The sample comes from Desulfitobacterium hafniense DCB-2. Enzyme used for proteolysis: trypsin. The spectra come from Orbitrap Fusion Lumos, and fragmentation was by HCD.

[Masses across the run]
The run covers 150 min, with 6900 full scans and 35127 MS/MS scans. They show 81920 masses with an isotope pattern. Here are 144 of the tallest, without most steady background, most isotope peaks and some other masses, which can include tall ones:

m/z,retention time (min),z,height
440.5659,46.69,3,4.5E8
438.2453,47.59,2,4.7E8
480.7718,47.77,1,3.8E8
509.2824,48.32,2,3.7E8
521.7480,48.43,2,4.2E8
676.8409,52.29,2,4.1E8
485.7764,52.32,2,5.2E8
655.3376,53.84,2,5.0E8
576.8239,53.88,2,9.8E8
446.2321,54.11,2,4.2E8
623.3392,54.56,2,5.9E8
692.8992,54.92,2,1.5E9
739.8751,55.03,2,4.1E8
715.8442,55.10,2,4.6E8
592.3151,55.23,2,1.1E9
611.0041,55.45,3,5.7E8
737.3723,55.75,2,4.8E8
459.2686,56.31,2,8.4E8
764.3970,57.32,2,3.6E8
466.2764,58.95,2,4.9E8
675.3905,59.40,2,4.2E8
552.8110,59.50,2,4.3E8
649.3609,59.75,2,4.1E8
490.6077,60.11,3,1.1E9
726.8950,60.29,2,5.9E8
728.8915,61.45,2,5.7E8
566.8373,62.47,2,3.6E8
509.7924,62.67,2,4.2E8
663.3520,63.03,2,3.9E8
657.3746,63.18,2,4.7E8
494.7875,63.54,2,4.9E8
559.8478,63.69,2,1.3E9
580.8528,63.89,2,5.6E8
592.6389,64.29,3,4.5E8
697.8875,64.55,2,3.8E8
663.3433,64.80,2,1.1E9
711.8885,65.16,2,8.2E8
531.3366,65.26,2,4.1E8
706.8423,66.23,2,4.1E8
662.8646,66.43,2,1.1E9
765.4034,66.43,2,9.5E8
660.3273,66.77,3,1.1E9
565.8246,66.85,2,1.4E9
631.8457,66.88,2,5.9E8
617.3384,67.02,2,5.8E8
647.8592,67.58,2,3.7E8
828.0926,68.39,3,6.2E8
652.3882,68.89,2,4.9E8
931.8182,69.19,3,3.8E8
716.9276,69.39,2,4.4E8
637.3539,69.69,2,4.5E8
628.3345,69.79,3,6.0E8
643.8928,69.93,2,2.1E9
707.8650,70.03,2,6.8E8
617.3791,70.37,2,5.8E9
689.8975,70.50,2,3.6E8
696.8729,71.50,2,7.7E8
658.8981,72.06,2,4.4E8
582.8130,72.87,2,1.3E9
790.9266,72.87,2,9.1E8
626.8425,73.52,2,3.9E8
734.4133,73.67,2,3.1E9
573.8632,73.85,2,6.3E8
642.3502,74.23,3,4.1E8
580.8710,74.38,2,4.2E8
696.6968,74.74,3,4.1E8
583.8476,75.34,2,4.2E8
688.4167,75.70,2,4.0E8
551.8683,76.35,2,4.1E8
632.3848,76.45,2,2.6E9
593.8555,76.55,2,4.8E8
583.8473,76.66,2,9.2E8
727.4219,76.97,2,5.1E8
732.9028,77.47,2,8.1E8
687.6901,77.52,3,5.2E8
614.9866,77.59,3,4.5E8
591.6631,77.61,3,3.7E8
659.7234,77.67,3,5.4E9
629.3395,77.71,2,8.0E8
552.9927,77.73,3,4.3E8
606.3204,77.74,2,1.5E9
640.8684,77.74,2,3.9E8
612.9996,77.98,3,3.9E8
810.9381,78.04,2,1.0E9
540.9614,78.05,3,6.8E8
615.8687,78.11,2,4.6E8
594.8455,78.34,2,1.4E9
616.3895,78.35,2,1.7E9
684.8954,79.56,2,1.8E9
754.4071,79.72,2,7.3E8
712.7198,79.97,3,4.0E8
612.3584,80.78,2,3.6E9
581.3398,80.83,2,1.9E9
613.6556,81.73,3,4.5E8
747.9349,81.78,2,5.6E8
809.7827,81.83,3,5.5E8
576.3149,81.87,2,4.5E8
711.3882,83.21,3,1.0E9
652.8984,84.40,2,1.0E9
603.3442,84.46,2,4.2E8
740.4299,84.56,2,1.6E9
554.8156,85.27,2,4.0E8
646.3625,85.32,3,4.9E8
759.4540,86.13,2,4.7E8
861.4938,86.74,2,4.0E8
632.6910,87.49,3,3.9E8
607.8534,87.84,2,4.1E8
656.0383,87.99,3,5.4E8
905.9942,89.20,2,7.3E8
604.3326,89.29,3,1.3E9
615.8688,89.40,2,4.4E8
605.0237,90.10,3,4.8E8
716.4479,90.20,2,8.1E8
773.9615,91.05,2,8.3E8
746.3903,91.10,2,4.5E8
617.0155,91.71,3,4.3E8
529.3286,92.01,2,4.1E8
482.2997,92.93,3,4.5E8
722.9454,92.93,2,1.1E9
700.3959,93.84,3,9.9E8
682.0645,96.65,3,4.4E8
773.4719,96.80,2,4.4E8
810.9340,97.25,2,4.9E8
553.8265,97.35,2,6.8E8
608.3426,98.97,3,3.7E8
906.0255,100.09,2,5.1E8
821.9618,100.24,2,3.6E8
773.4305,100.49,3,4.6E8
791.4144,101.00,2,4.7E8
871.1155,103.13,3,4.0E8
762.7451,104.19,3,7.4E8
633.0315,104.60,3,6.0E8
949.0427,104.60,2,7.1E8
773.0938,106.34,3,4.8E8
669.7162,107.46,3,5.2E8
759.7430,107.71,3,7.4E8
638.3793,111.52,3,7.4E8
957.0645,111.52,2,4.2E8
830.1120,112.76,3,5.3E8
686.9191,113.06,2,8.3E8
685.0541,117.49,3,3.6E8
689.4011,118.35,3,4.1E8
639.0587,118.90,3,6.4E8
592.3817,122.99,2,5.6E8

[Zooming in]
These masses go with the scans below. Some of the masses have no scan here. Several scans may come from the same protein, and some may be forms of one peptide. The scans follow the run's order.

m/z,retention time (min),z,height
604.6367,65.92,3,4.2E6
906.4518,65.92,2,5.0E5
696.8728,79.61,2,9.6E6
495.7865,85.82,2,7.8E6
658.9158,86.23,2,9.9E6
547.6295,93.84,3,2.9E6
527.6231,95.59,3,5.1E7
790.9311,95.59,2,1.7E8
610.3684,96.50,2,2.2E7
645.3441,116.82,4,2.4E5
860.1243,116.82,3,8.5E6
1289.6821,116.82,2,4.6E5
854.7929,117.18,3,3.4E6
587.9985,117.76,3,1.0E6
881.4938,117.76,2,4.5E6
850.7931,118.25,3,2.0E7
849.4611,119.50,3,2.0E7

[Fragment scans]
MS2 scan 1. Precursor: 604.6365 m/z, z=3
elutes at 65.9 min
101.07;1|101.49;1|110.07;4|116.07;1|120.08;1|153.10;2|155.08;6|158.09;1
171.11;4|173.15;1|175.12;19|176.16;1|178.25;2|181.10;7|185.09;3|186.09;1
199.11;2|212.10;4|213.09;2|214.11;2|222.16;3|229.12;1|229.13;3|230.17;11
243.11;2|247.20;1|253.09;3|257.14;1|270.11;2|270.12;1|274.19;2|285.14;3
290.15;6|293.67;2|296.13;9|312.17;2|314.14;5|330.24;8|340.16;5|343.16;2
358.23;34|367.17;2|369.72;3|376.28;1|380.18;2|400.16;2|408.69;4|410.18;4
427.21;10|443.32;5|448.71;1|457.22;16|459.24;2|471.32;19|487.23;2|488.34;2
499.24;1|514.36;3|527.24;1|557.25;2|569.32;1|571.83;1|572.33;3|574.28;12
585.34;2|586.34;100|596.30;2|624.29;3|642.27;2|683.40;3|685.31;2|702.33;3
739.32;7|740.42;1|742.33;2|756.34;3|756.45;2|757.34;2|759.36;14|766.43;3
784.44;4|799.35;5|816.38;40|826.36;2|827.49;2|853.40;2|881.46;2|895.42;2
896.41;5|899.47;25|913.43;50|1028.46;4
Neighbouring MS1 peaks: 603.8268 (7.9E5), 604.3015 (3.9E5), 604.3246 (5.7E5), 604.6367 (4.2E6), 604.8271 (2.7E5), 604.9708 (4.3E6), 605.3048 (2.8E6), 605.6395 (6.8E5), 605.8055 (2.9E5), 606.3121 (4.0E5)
ID: [+229.1629]-QIDPTDPGGQFHDR
Confidence: 0.99
What each peak is:
mz,ion
101.07,Imm-Q
110.07,Imm-H
120.08,Imm-F
155.08,int PG
158.09,y1-NH3
171.11,int PT-CO
175.12,y1
181.10,int PT-H2O
185.09,int DP-CO
186.09,int GQ
199.11,int PT
212.10,int PGG
213.09,int DP
214.11,y3²⁺
229.12,int ID
230.17,cleaved tag
243.11,int GGQ
253.09,int HD
257.14,int FH-CO
270.11,int DPG
285.14,int FH
290.15,y2
296.13,int DPT-H2O
314.14,int DPT
330.24,a1
340.16,int PGGQ
343.16,y5-NH3²⁺
358.23,b1
380.18,y6²⁺
400.16,int FHD
408.69,y7²⁺
410.18,y3-NH3
427.21,y3
443.32,a2
448.71,y8-NH3²⁺
457.22,y8²⁺
471.32,b2
487.23,int PGGQF
557.25,y4-NH3
569.32,b3-NH3
574.28,y4
586.34,b3
624.29,int PGGQFH
683.40,b4
685.31,y5-NH3
702.33,y5
742.33,y6-NH3
756.45,a5
759.36,y6
766.43,b5-H2O
784.44,b5
799.35,y7-NH3
816.38,y7
881.46,b6-H2O
895.42,y8-H2O
896.41,y8-NH3
899.47,b6
913.43,y8
1028.46,y9

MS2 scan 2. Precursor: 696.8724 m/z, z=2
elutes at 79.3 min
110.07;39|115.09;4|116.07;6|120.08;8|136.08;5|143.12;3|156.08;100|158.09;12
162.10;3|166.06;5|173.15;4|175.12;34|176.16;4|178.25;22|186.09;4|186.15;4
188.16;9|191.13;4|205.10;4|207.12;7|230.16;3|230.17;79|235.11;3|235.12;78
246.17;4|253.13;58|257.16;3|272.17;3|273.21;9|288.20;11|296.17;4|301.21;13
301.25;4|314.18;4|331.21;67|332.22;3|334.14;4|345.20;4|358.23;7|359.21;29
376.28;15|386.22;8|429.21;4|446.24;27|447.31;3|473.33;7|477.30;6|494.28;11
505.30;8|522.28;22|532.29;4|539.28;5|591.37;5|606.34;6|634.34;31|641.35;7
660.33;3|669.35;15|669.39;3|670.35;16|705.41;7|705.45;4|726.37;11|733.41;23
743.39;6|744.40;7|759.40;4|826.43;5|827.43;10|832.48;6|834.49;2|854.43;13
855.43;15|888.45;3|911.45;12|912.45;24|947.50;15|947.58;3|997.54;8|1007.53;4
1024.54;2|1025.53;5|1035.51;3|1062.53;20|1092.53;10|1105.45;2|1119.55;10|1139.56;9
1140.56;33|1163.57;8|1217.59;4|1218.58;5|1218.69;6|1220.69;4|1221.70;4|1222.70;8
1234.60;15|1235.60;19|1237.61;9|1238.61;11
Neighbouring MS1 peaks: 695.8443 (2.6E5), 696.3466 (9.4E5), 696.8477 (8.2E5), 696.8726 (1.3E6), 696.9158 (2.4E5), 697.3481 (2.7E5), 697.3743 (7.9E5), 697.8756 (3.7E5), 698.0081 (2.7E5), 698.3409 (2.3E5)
ID: [+229.1629]-AGFEVVDDGVR
Confidence: 0.99
What each peak is:
mz,ion
120.08,Imm-F
158.09,y1-NH3
175.12,y1
230.17,cleaved tag
257.16,y2-NH3
273.21,a1
301.21,b1
314.18,y3-NH3
331.21,y3
334.14,int GFE
358.23,b2
429.21,y4-NH3
446.24,y4
477.30,a3
505.30,b3
606.34,a4
634.34,b4
660.33,y6
705.41,a5
733.41,b5
759.40,y7
832.48,b6
888.45,y8
947.50,b7
1035.51,y9
1062.53,b8
1092.53,y10
1119.55,b9

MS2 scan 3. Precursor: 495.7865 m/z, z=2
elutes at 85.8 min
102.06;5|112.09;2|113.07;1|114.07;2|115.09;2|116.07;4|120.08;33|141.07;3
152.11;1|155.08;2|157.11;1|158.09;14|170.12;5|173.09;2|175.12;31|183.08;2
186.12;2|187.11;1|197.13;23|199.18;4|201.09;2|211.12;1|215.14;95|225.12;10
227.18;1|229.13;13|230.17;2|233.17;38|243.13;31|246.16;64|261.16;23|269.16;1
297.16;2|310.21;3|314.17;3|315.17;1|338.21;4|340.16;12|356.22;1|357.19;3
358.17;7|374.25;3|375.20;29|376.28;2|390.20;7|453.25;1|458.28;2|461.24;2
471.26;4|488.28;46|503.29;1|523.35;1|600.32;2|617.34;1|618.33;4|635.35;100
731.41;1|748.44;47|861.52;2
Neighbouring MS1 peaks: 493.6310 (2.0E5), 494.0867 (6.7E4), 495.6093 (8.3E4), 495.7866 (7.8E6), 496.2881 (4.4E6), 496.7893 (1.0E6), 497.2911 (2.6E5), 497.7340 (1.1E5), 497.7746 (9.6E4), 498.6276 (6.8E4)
ID: ELIFIEAR
Confidence: 0.99
What each peak is:
mz,ion
102.06,a1
112.09,Imm-R-NH3
120.08,Imm-F
157.11,y1-H2O
158.09,y1-NH3
173.09,int EA-CO
175.12,y1
183.08,int EA-H2O
199.18,int LI-CO
201.09,int EA
215.14,a2
225.12,b2-H2O
227.18,int LI
229.13,y2-NH3
233.17,int IF-CO
243.13,b2
246.16,y2
261.16,int IF
314.17,int IEA
338.21,b3-H2O
356.22,b3
357.19,y3-H2O
358.17,y3-NH3
374.25,int LIF
375.20,y3
390.20,int FIE
461.24,int FIEA
471.26,y4-NH3
488.28,y4
503.29,b4
617.34,y5-H2O
618.33,y5-NH3
635.35,y5
731.41,y6-NH3
748.44,y6
861.52,y7

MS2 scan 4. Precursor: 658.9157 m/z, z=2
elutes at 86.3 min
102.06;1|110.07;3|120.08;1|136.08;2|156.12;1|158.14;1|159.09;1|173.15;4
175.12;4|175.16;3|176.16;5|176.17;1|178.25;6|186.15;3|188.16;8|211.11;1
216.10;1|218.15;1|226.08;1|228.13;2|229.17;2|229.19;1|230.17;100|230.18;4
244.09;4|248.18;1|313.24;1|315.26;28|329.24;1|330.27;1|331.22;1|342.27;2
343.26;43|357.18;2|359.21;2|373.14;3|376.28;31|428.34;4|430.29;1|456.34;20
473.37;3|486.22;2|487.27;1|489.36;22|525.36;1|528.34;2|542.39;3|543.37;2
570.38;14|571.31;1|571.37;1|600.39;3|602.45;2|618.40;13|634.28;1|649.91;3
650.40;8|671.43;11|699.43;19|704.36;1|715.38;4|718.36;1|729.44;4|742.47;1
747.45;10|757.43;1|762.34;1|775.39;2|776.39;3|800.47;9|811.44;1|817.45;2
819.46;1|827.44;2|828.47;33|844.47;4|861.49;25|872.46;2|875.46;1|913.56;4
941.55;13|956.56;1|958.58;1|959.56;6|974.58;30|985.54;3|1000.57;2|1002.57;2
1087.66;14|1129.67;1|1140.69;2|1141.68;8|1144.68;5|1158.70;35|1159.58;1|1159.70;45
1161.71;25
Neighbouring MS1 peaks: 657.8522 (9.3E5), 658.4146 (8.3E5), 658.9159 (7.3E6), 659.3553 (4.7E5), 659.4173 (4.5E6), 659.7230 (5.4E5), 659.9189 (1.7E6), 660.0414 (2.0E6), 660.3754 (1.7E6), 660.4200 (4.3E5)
ID: [+229.1629]-LLNEELK[+229.1629]
Confidence: 0.99
What each peak is:
mz,ion
102.06,Imm-E
216.10,int NE-CO
226.08,int NE-H2O
228.13,int LN
230.17,cleaved tag
244.09,int NE
315.26,a1
343.26,b1
357.18,int LNE
373.14,int NEE
376.28,y1
428.34,a2
456.34,b2
486.22,int LNEE
489.36,y2
542.39,a3
570.38,b3
600.39,y3-H2O
618.40,y3
649.91,precursor-H2O²⁺
650.40,precursor-NH3²⁺
671.43,a4
699.43,b4
729.44,y4-H2O
747.45,y4
800.47,a5
811.44,b5-NH3
828.47,b5
844.47,y5-NH3
861.49,y5
913.56,a6
941.55,b6
956.56,y6-H2O
974.58,y6

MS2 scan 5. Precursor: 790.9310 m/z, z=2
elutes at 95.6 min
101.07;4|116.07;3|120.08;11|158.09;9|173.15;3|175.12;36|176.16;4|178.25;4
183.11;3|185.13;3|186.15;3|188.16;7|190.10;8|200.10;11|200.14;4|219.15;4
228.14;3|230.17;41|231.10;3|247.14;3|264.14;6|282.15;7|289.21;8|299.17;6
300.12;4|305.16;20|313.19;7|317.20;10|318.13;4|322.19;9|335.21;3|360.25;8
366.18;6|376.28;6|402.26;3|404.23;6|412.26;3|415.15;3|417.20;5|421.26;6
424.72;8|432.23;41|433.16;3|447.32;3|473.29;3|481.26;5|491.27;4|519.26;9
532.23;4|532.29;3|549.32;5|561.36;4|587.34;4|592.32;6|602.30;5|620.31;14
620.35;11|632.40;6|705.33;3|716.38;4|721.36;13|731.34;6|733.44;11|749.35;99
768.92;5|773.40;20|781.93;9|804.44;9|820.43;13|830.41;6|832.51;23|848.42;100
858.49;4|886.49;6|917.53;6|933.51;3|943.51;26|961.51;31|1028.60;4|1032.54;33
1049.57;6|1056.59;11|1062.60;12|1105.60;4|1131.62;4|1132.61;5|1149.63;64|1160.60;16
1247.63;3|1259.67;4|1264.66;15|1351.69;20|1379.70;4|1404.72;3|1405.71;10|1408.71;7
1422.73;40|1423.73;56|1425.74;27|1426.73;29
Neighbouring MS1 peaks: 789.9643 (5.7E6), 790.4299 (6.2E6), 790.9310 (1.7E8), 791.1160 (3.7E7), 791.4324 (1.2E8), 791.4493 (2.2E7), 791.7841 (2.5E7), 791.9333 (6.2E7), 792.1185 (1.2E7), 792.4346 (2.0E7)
ID: [+229.1629]-SDSTEVIAQVFR
Confidence: 0.99
What each peak is:
mz,ion
101.07,Imm-Q
120.08,Imm-F
158.09,y1-NH3
175.12,y1
185.13,int IA
200.10,int AQ
200.14,int QV-CO
219.15,int VF-CO
228.14,int QV
230.17,cleaved tag
231.10,int TE
247.14,int VF
289.21,a1
299.17,int AQV
300.12,int STE-H2O
305.16,y2-NH3
313.19,int IAQ
317.20,b1
318.13,int STE
322.19,y2
412.26,int VIAQ
417.20,int STEV
421.26,y3
432.23,b2
433.16,int DSTE
491.27,a3
519.26,b3
532.29,y4-NH3
549.32,y4
592.32,a4
602.30,b4-H2O
620.31,b4
620.35,y5
721.36,a5
731.34,b5-H2O
733.44,y6
749.35,b5
781.93,precursor-H2O²⁺
820.43,a6
830.41,b6-H2O
832.51,y7
848.42,b6
933.51,a7
961.51,b7
1032.54,b8
1062.60,y9
1131.62,y10-H2O
1132.61,y10-NH3
1149.63,y10
1160.60,b9
1247.63,y11-NH3
1259.67,b10
1264.66,y11

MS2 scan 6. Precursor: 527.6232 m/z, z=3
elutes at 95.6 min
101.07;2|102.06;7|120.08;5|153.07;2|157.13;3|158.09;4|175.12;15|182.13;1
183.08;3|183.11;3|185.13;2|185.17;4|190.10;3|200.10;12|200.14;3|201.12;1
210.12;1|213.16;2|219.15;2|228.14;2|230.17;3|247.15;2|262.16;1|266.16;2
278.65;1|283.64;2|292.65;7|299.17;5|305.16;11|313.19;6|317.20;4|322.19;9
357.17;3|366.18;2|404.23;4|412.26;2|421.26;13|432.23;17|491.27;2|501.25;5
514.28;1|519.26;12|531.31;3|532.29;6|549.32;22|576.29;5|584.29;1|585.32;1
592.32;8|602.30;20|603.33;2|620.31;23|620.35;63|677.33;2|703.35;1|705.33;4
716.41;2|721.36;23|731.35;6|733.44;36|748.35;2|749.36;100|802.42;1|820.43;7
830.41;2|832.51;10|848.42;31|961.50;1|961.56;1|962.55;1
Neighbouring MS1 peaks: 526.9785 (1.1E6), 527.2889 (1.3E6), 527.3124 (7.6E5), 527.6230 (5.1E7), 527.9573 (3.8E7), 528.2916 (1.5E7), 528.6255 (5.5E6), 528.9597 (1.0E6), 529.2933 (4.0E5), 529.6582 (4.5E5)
Same neutral mass as scan 5, in a different charge state and at about the same time. Shared peaks include scan 5's b7, y1, y2, y3, y4, y5, y6 and y7.
ID: [+229.1629]-SDSTEVIAQVFR
Confidence: 0.99
What each peak is:
mz,ion
101.07,Imm-Q
102.06,Imm-E
120.08,Imm-F
157.13,int IA-CO
158.09,y1-NH3
175.12,y1
185.13,int IA
185.17,int VI-CO
200.10,int AQ
200.14,int QV-CO
213.16,int VI
219.15,int VF-CO
228.14,int QV
230.17,cleaved tag
247.15,int VF
299.17,int AQV
305.16,y2-NH3
313.19,int IAQ
317.20,b1
322.19,y2
412.26,int VIAQ
421.26,y3
432.23,b2
491.27,a3
501.25,b3-H2O
519.26,b3
531.31,y4-H2O
532.29,y4-NH3
549.32,y4
592.32,a4
602.30,b4-H2O
603.33,y5-NH3
620.31,b4
620.35,y5
716.41,y6-NH3
721.36,a5
731.35,b5-H2O
733.44,y6
749.36,b5
820.43,a6
830.41,b6-H2O
832.51,y7
848.42,b6
961.50,b7
961.56,y8
962.55,y8+i

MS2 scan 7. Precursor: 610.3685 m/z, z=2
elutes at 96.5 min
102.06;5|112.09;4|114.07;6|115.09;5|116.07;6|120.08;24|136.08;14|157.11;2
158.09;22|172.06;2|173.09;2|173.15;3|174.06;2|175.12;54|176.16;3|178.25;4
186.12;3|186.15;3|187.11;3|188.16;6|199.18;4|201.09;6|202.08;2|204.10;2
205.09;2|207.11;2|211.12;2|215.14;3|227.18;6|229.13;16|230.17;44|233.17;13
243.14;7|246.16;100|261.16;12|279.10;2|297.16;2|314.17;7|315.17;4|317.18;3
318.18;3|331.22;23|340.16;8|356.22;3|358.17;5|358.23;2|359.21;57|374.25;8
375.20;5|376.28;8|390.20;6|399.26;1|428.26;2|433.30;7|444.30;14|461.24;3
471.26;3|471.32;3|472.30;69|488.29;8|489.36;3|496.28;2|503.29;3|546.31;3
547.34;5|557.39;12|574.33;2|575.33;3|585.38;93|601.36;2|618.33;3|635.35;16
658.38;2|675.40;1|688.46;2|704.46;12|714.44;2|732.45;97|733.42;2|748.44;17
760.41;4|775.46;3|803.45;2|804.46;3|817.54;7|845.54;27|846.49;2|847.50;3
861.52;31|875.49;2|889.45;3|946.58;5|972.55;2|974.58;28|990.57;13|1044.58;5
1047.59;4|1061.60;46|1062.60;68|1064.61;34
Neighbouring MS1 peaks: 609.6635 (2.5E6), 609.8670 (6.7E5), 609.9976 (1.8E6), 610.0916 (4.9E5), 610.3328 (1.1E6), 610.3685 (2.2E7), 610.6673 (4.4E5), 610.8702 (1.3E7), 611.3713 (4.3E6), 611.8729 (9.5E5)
Relative to scan 3, this peptide measures about 229.16 Da heavier. Shared peaks include scan 3's y1, y2, y3, y4, y5, y6 and y7. Moved by the same mass: scan 3's b2 to 472.30, b3 to 585.38, b4 to 732.45.
ID: [+229.1629]-ELIFIEAR
Confidence: 0.99
What each peak is:
mz,ion
102.06,Imm-E
112.09,Imm-R-NH3
120.08,Imm-F
157.11,y1-H2O
158.09,y1-NH3
173.09,int EA-CO
175.12,y1
199.18,int LI-CO
201.09,int EA
215.14,int IE-CO
227.18,int LI
229.13,y2-NH3
230.17,cleaved tag
233.17,int IF-CO
243.14,int IE
246.16,y2
261.16,int IF
314.17,int IEA
318.18,y5²⁺
331.22,a1
358.17,y3-NH3
359.21,b1
374.25,int LIF
375.20,y3
390.20,int FIE
444.30,a2
461.24,int FIEA
471.26,y4-NH3
472.30,b2
488.29,y4
503.29,int IFIE
557.39,a3
585.38,b3
601.36,precursor-H2O²⁺
618.33,y5-NH3
635.35,y5
704.46,a4
714.44,b4-H2O
732.45,b4
748.44,y6
817.54,a5
845.54,b5
861.52,y7
946.58,a6
974.58,b6

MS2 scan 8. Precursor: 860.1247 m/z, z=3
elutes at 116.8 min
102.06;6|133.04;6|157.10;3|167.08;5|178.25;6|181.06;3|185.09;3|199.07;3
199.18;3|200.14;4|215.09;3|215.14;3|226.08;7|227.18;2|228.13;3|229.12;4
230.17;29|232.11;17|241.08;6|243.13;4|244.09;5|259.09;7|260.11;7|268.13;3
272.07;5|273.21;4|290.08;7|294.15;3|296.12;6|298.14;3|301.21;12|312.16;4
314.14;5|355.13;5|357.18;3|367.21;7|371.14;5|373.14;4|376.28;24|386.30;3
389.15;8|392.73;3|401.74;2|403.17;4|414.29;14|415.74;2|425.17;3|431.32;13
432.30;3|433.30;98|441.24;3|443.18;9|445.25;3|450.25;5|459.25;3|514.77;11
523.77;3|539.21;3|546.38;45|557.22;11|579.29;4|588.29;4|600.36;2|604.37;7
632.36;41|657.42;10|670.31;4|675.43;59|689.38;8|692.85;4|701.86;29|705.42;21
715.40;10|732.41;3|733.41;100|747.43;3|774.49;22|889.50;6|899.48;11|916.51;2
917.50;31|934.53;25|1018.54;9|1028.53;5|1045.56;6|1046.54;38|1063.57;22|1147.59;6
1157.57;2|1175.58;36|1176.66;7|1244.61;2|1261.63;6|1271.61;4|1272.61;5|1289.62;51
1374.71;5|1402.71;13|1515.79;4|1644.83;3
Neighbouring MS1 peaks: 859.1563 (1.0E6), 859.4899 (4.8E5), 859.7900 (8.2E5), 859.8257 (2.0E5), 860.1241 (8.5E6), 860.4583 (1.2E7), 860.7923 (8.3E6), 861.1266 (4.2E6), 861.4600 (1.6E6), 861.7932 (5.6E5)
ID: [+229.1629]-ALW[+31.9898]TPSEENLLEC[+57.0215]VELGK[+229.1629]
Confidence: 0.90
What each peak is:
mz,ion
102.06,Imm-E
133.04,Imm-C(cam)
157.10,int PS-CO
167.08,int PS-H2O
185.09,int PS
199.18,int LL-CO
200.14,int NL-CO
215.14,int LE-CO
226.08,int EN-H2O
227.18,int LL
228.13,int NL
229.12,int VE
230.17,cleaved tag
232.11,int C[+57.0215]V-CO
241.08,int EE-H2O
243.13,int LE
244.09,int EN
259.09,int EE
260.11,int C[+57.0215]V
272.07,int EC[+57.0215]-H2O
273.21,a1
290.08,int EC[+57.0215]
296.12,int PSE-H2O
301.21,b1
314.14,int PSE
355.13,int EEN-H2O
357.18,int ENL
371.14,int EC[+57.0215]V-H2O
373.14,int EEN
376.28,y1
386.30,a2
389.15,int EC[+57.0215]V
403.17,int LEC[+57.0215]
414.29,b2
433.30,y2
443.18,int PSEE
459.25,y6-NH3²⁺
523.77,y7-NH3²⁺
546.38,y3
557.22,int PSEEN
604.37,a3
632.36,b3
657.42,y4-H2O
670.31,int PSEENL
675.43,y4
705.42,a4
715.40,b4-H2O
733.41,b4
774.49,y5
889.50,a6
899.48,b6-H2O
916.51,y6-H2O
917.50,b6
934.53,y6
1018.54,a7
1028.53,b7-H2O
1045.56,y7-H2O
1046.54,b7
1063.57,y7
1147.59,a8
1157.57,b8-H2O
1175.58,b8
1176.66,y8
1261.63,a9
1271.61,b9-H2O
1272.61,b9-NH3
1289.62,b9
1374.71,a10
1402.71,b10
1515.79,b11
1644.83,b12

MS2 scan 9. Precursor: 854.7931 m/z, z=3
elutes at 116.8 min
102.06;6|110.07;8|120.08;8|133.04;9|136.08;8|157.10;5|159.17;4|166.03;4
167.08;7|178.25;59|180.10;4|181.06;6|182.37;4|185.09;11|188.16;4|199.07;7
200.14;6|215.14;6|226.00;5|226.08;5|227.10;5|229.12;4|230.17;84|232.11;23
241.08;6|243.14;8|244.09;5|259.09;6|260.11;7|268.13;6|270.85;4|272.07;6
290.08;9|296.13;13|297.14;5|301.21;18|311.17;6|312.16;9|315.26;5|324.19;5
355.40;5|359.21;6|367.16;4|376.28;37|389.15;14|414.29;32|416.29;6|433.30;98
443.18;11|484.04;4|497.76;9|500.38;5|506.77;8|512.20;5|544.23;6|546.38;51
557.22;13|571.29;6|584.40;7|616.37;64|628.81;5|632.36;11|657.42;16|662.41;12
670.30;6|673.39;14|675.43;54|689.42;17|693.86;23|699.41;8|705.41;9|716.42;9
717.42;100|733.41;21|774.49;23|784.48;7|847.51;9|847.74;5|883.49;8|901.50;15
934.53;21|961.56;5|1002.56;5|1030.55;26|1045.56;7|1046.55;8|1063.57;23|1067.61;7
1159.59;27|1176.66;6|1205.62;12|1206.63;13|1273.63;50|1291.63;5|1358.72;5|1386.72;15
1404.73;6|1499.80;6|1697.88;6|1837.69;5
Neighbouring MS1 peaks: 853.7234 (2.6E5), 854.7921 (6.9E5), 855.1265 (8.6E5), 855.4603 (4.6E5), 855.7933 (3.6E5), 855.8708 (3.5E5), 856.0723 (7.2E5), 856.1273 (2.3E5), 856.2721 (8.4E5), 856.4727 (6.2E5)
ID: [+229.1629]-SLWTPSEENLLEC[+57.0215]VELGK[+229.1629]
Confidence: 0.99
What each peak is:
mz,ion
102.06,Imm-E
133.04,Imm-C(cam)
157.10,int PS-CO
167.08,int PS-H2O
185.09,int PS
215.14,int LE-CO
226.08,int EN-H2O
229.12,int VE
230.17,cleaved tag
232.11,int C[+57.0215]V-CO
241.08,int EE-H2O
243.14,int LE
244.09,int EN
259.09,int EE
260.11,int C[+57.0215]V
272.07,int EC[+57.0215]-H2O
290.08,int EC[+57.0215]
376.28,y1
389.15,int EC[+57.0215]V
433.30,y2
443.18,int PSEE
546.38,y3
557.22,int PSEEN
616.37,b3
657.42,y4-H2O
670.30,int PSEENL
675.43,y4
689.42,a4
699.41,b4-H2O
717.42,b4
774.49,y5
883.49,b6-H2O
901.50,b6
934.53,y6
1002.56,a7
1030.55,b7
1045.56,y7-H2O
1046.55,y7-NH3
1063.57,y7
1159.59,b8
1176.66,y8
1273.63,b9
1358.72,a10
1386.72,b10
1499.80,b11
Probable second peptide in the scan: [+229.1629]-IGYVLADEDIIM[+15.9949]HLEQTK[+229.1629] (3+), giving b4 662.41, y5 847.51, b7 961.56, b9 1205.62

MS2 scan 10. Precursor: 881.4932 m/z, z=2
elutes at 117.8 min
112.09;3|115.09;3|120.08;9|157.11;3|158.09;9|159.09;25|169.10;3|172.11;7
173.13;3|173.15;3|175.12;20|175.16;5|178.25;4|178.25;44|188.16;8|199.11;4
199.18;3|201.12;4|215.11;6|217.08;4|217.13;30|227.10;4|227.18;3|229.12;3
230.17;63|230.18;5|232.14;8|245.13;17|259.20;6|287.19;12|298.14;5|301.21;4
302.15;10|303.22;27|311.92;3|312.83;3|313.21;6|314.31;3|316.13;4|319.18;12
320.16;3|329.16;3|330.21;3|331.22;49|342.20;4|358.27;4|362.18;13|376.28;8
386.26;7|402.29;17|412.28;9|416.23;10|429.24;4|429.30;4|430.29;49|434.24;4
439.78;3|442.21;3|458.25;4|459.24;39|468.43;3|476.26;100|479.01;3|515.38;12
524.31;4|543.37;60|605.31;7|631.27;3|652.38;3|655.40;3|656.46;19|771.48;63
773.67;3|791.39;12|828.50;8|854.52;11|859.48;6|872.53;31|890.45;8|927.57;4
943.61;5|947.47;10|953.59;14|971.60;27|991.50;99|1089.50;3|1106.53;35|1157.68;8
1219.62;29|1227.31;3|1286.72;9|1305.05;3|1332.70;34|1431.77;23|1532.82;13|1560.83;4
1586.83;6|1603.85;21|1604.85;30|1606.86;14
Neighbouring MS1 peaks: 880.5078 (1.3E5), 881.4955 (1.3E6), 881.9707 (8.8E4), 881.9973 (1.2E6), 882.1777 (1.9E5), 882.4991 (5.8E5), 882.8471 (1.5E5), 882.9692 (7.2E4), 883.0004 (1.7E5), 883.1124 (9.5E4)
ID: [+229.1629]-TVLIDTVWEPFGR
Confidence: 0.99
What each peak is:
mz,ion
112.09,Imm-R-NH3
120.08,Imm-F
157.11,y1-H2O
158.09,y1-NH3
159.09,Imm-W
173.13,int TV-CO
175.12,y1
199.11,int EP-CO
199.18,int LI-CO
201.12,int TV
215.11,y2-NH3
217.08,int DT
217.13,int PF-CO
227.10,int EP
227.18,int LI
229.12,int ID
230.17,cleaved tag
232.14,y2
245.13,int PF
302.15,int PFG
303.22,a1
316.13,int WE
331.22,b1
342.20,int LID
362.18,y3-NH3
402.29,a2
412.28,b2-H2O
429.24,int IDTV
430.29,b2
458.25,y4-H2O
459.24,y4-NH3
476.26,y4
515.38,a3
543.37,b3
605.31,y5
656.46,b4
771.48,b5
791.39,y6
854.52,b6-H2O
872.53,b6
890.45,y7
943.61,a7
953.59,b7-H2O
971.60,b7
991.50,y8
1089.50,y9-NH3
1106.53,y9
1157.68,b8
1219.62,y10
1286.72,b9
1332.70,y11
1431.77,y12

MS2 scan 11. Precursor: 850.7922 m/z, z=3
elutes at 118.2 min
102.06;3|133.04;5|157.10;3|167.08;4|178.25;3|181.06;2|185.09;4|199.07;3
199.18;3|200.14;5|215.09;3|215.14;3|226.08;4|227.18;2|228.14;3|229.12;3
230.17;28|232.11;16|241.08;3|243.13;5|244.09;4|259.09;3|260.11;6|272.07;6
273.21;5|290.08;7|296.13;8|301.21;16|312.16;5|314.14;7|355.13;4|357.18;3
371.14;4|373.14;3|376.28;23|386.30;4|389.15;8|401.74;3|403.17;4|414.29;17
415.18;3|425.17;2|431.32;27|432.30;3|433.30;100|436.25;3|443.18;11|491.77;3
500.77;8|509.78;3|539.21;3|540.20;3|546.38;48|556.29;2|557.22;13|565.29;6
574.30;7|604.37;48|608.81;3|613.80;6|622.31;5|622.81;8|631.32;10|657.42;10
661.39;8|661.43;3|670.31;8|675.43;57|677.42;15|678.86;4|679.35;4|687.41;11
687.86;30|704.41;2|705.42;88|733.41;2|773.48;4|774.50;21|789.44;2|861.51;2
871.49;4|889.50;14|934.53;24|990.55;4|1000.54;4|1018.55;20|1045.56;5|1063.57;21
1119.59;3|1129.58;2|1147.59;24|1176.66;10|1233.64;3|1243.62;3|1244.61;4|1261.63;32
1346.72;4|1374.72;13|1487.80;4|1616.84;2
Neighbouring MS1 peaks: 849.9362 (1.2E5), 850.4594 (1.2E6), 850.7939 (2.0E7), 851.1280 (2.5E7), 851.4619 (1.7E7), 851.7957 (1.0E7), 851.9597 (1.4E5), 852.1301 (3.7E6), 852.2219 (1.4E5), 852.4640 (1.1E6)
Relative to scan 8, the neutral mass is about 28.00 Da lighter. Recurring here: that scan's y1, y2, y3, y4, y5, y6, y7 and y8. Moved by the same mass: that scan's b3 to 604.37, b4 to 705.42, b6 to 889.50, b7 to 1018.55, b8 to 1147.59.
ID: [+229.1629]-ALW[+3.9949]TPSEENLLEC[+57.0215]VELGK[+229.1629]
Confidence: 0.90
What each peak is:
mz,ion
102.06,Imm-E
133.04,Imm-C(cam)
157.10,int PS-CO
167.08,int PS-H2O
185.09,int PS
199.18,int LL-CO
200.14,int NL-CO
215.14,int LE-CO
226.08,int EN-H2O
227.18,int LL
228.14,int NL
229.12,int VE
230.17,cleaved tag
232.11,int C[+57.0215]V-CO
241.08,int EE-H2O
243.13,int LE
244.09,int EN
259.09,int EE
260.11,int C[+57.0215]V
272.07,int EC[+57.0215]-H2O
273.21,a1
290.08,int EC[+57.0215]
296.13,int PSE-H2O
301.21,b1
314.14,int PSE
355.13,int EEN-H2O
357.18,int ENL
371.14,int EC[+57.0215]V-H2O
373.14,int EEN
376.28,y1
386.30,a2
389.15,int EC[+57.0215]V
403.17,int LEC[+57.0215]
414.29,b2
415.18,int TPSE
433.30,y2
443.18,int PSEE
546.38,y3
557.22,int PSEEN
604.37,b3
657.42,y4-H2O
670.31,int PSEENL
675.43,y4
677.42,a4
687.41,b4-H2O
705.42,b4
774.50,y5
861.51,a6
871.49,b6-H2O
889.50,b6
934.53,y6
990.55,a7
1000.54,b7-H2O
1018.55,b7
1045.56,y7-H2O
1063.57,y7
1119.59,a8
1129.58,b8-H2O
1147.59,b8
1176.66,y8
1233.64,a9
1243.62,b9-H2O
1244.61,b9-NH3
1261.63,b9
1346.72,a10
1374.72,b10
1487.80,b11
1616.84,b12

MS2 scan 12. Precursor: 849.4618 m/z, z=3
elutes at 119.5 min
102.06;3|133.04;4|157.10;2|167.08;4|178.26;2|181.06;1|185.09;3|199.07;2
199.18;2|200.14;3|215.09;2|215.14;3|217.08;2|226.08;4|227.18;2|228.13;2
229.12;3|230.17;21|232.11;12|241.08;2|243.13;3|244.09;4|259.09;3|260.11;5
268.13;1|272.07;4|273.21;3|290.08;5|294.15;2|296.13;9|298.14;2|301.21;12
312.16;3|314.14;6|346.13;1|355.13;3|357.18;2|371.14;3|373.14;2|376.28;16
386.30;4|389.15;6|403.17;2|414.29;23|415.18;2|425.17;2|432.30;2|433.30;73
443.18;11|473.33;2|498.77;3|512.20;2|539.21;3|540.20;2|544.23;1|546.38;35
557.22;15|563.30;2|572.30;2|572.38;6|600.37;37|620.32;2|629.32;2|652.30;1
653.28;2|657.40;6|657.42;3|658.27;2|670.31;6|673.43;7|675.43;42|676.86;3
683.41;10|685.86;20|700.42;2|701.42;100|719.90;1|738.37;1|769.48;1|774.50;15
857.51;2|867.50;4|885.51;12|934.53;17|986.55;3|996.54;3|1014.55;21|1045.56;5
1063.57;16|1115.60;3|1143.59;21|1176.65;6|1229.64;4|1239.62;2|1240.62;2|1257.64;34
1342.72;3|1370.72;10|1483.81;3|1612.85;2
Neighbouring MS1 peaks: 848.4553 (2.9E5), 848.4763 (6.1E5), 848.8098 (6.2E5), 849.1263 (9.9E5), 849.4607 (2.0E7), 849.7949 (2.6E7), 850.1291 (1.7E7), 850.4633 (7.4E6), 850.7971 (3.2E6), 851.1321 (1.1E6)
Against scan 11, the neutral mass is about 3.99 Da lighter. The peaks in common include scan 11's y1, y2, y3, y4, y5, y6, y7 and y8. Moved by the same mass: scan 11's b3 to 600.37, b4 to 701.42, b6 to 885.51, b7 to 1014.55, b8 to 1143.59.
ID: [+229.1629]-ALWTPSEENLLEC[+57.0215]VELGK[+229.1629]
Confidence: 0.99
What each peak is:
mz,ion
102.06,Imm-E
133.04,Imm-C(cam)
157.10,int PS-CO
167.08,int PS-H2O
185.09,int PS
199.07,int SE-H2O
199.18,int LL-CO
200.14,int NL-CO
215.14,int LE-CO
217.08,int SE
226.08,int EN-H2O
227.18,int LL
228.13,int NL
229.12,int VE
230.17,cleaved tag
232.11,int C[+57.0215]V-CO
241.08,int EE-H2O
243.13,int LE
244.09,int EN
259.09,int EE
260.11,int C[+57.0215]V
272.07,int EC[+57.0215]-H2O
273.21,a1
290.08,int EC[+57.0215]
296.13,int PSE-H2O
301.21,b1
314.14,int PSE
346.13,int SEE
355.13,int EEN-H2O
357.18,int ENL
371.14,int EC[+57.0215]V-H2O
373.14,int EEN
376.28,y1
386.30,a2
389.15,int EC[+57.0215]V
403.17,int LEC[+57.0215]
414.29,b2
415.18,int TPSE
433.30,y2
443.18,int PSEE
546.38,y3
557.22,int PSEEN
572.38,a3
600.37,b3
670.31,int PSEENL
673.43,a4
675.43,y4
683.41,b4-H2O
701.42,b4
774.50,y5
857.51,a6
867.50,b6-H2O
885.51,b6
934.53,y6
986.55,a7
996.54,b7-H2O
1014.55,b7
1045.56,y7-H2O
1063.57,y7
1115.60,a8
1143.59,b8
1176.65,y8
1229.64,a9
1239.62,b9-H2O
1240.62,b9-NH3
1257.64,b9
1342.72,a10
1370.72,b10
1483.81,b11
1612.85,b12

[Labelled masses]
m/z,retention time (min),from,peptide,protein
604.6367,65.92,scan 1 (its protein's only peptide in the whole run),[+229.1629]-QIDPTDPGGQFHDR,msrA (rests on one peptide)
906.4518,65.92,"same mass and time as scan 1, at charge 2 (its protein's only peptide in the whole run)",[+229.1629]-QIDPTDPGGQFHDR,msrA (rests on one peptide)
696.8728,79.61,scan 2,[+229.1629]-AGFEVVDDGVR,Beta-lactamase domain protein (B8G130)
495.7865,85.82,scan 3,ELIFIEAR,Beta-lactamase domain protein (B8G130)
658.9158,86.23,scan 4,[+229.1629]-LLNEELK[+229.1629],Beta-lactamase domain protein (B8G130)
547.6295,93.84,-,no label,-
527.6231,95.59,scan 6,[+229.1629]-SDSTEVIAQVFR,Beta-lactamase domain protein (B8G130)
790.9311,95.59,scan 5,[+229.1629]-SDSTEVIAQVFR,Beta-lactamase domain protein (B8G130)
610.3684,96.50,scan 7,[+229.1629]-ELIFIEAR,Beta-lactamase domain protein (B8G130)
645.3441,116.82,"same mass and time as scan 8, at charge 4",[+229.1629]-ALW[+31.9898]TPSEENLLEC[+57.0215]VELGK[+229.1629],Beta-lactamase domain protein (B8G130)
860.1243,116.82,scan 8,[+229.1629]-ALW[+31.9898]TPSEENLLEC[+57.0215]VELGK[+229.1629],Beta-lactamase domain protein (B8G130)
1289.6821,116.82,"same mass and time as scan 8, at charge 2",[+229.1629]-ALW[+31.9898]TPSEENLLEC[+57.0215]VELGK[+229.1629],Beta-lactamase domain protein (B8G130)
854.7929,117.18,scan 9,[+229.1629]-SLWTPSEENLLEC[+57.0215]VELGK[+229.1629],a variant or close relative of Beta-lactamase domain protein (B8G130)
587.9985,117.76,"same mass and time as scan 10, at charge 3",[+229.1629]-TVLIDTVWEPFGR,Beta-lactamase domain protein (B8G130)
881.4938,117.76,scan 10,[+229.1629]-TVLIDTVWEPFGR,Beta-lactamase domain protein (B8G130)
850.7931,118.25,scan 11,[+229.1629]-ALW[+3.9949]TPSEENLLEC[+57.0215]VELGK[+229.1629],Beta-lactamase domain protein (B8G130)
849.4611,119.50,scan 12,[+229.1629]-ALWTPSEENLLEC[+57.0215]VELGK[+229.1629],Beta-lactamase domain protein (B8G130)

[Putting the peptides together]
- Scans 2, 3, 4, 5, 6, 7, 8, 9, 10, 11 and 12: 7 peptides of Beta-lactamase domain protein (Dhaf_1187, B8G130) or of its close relatives.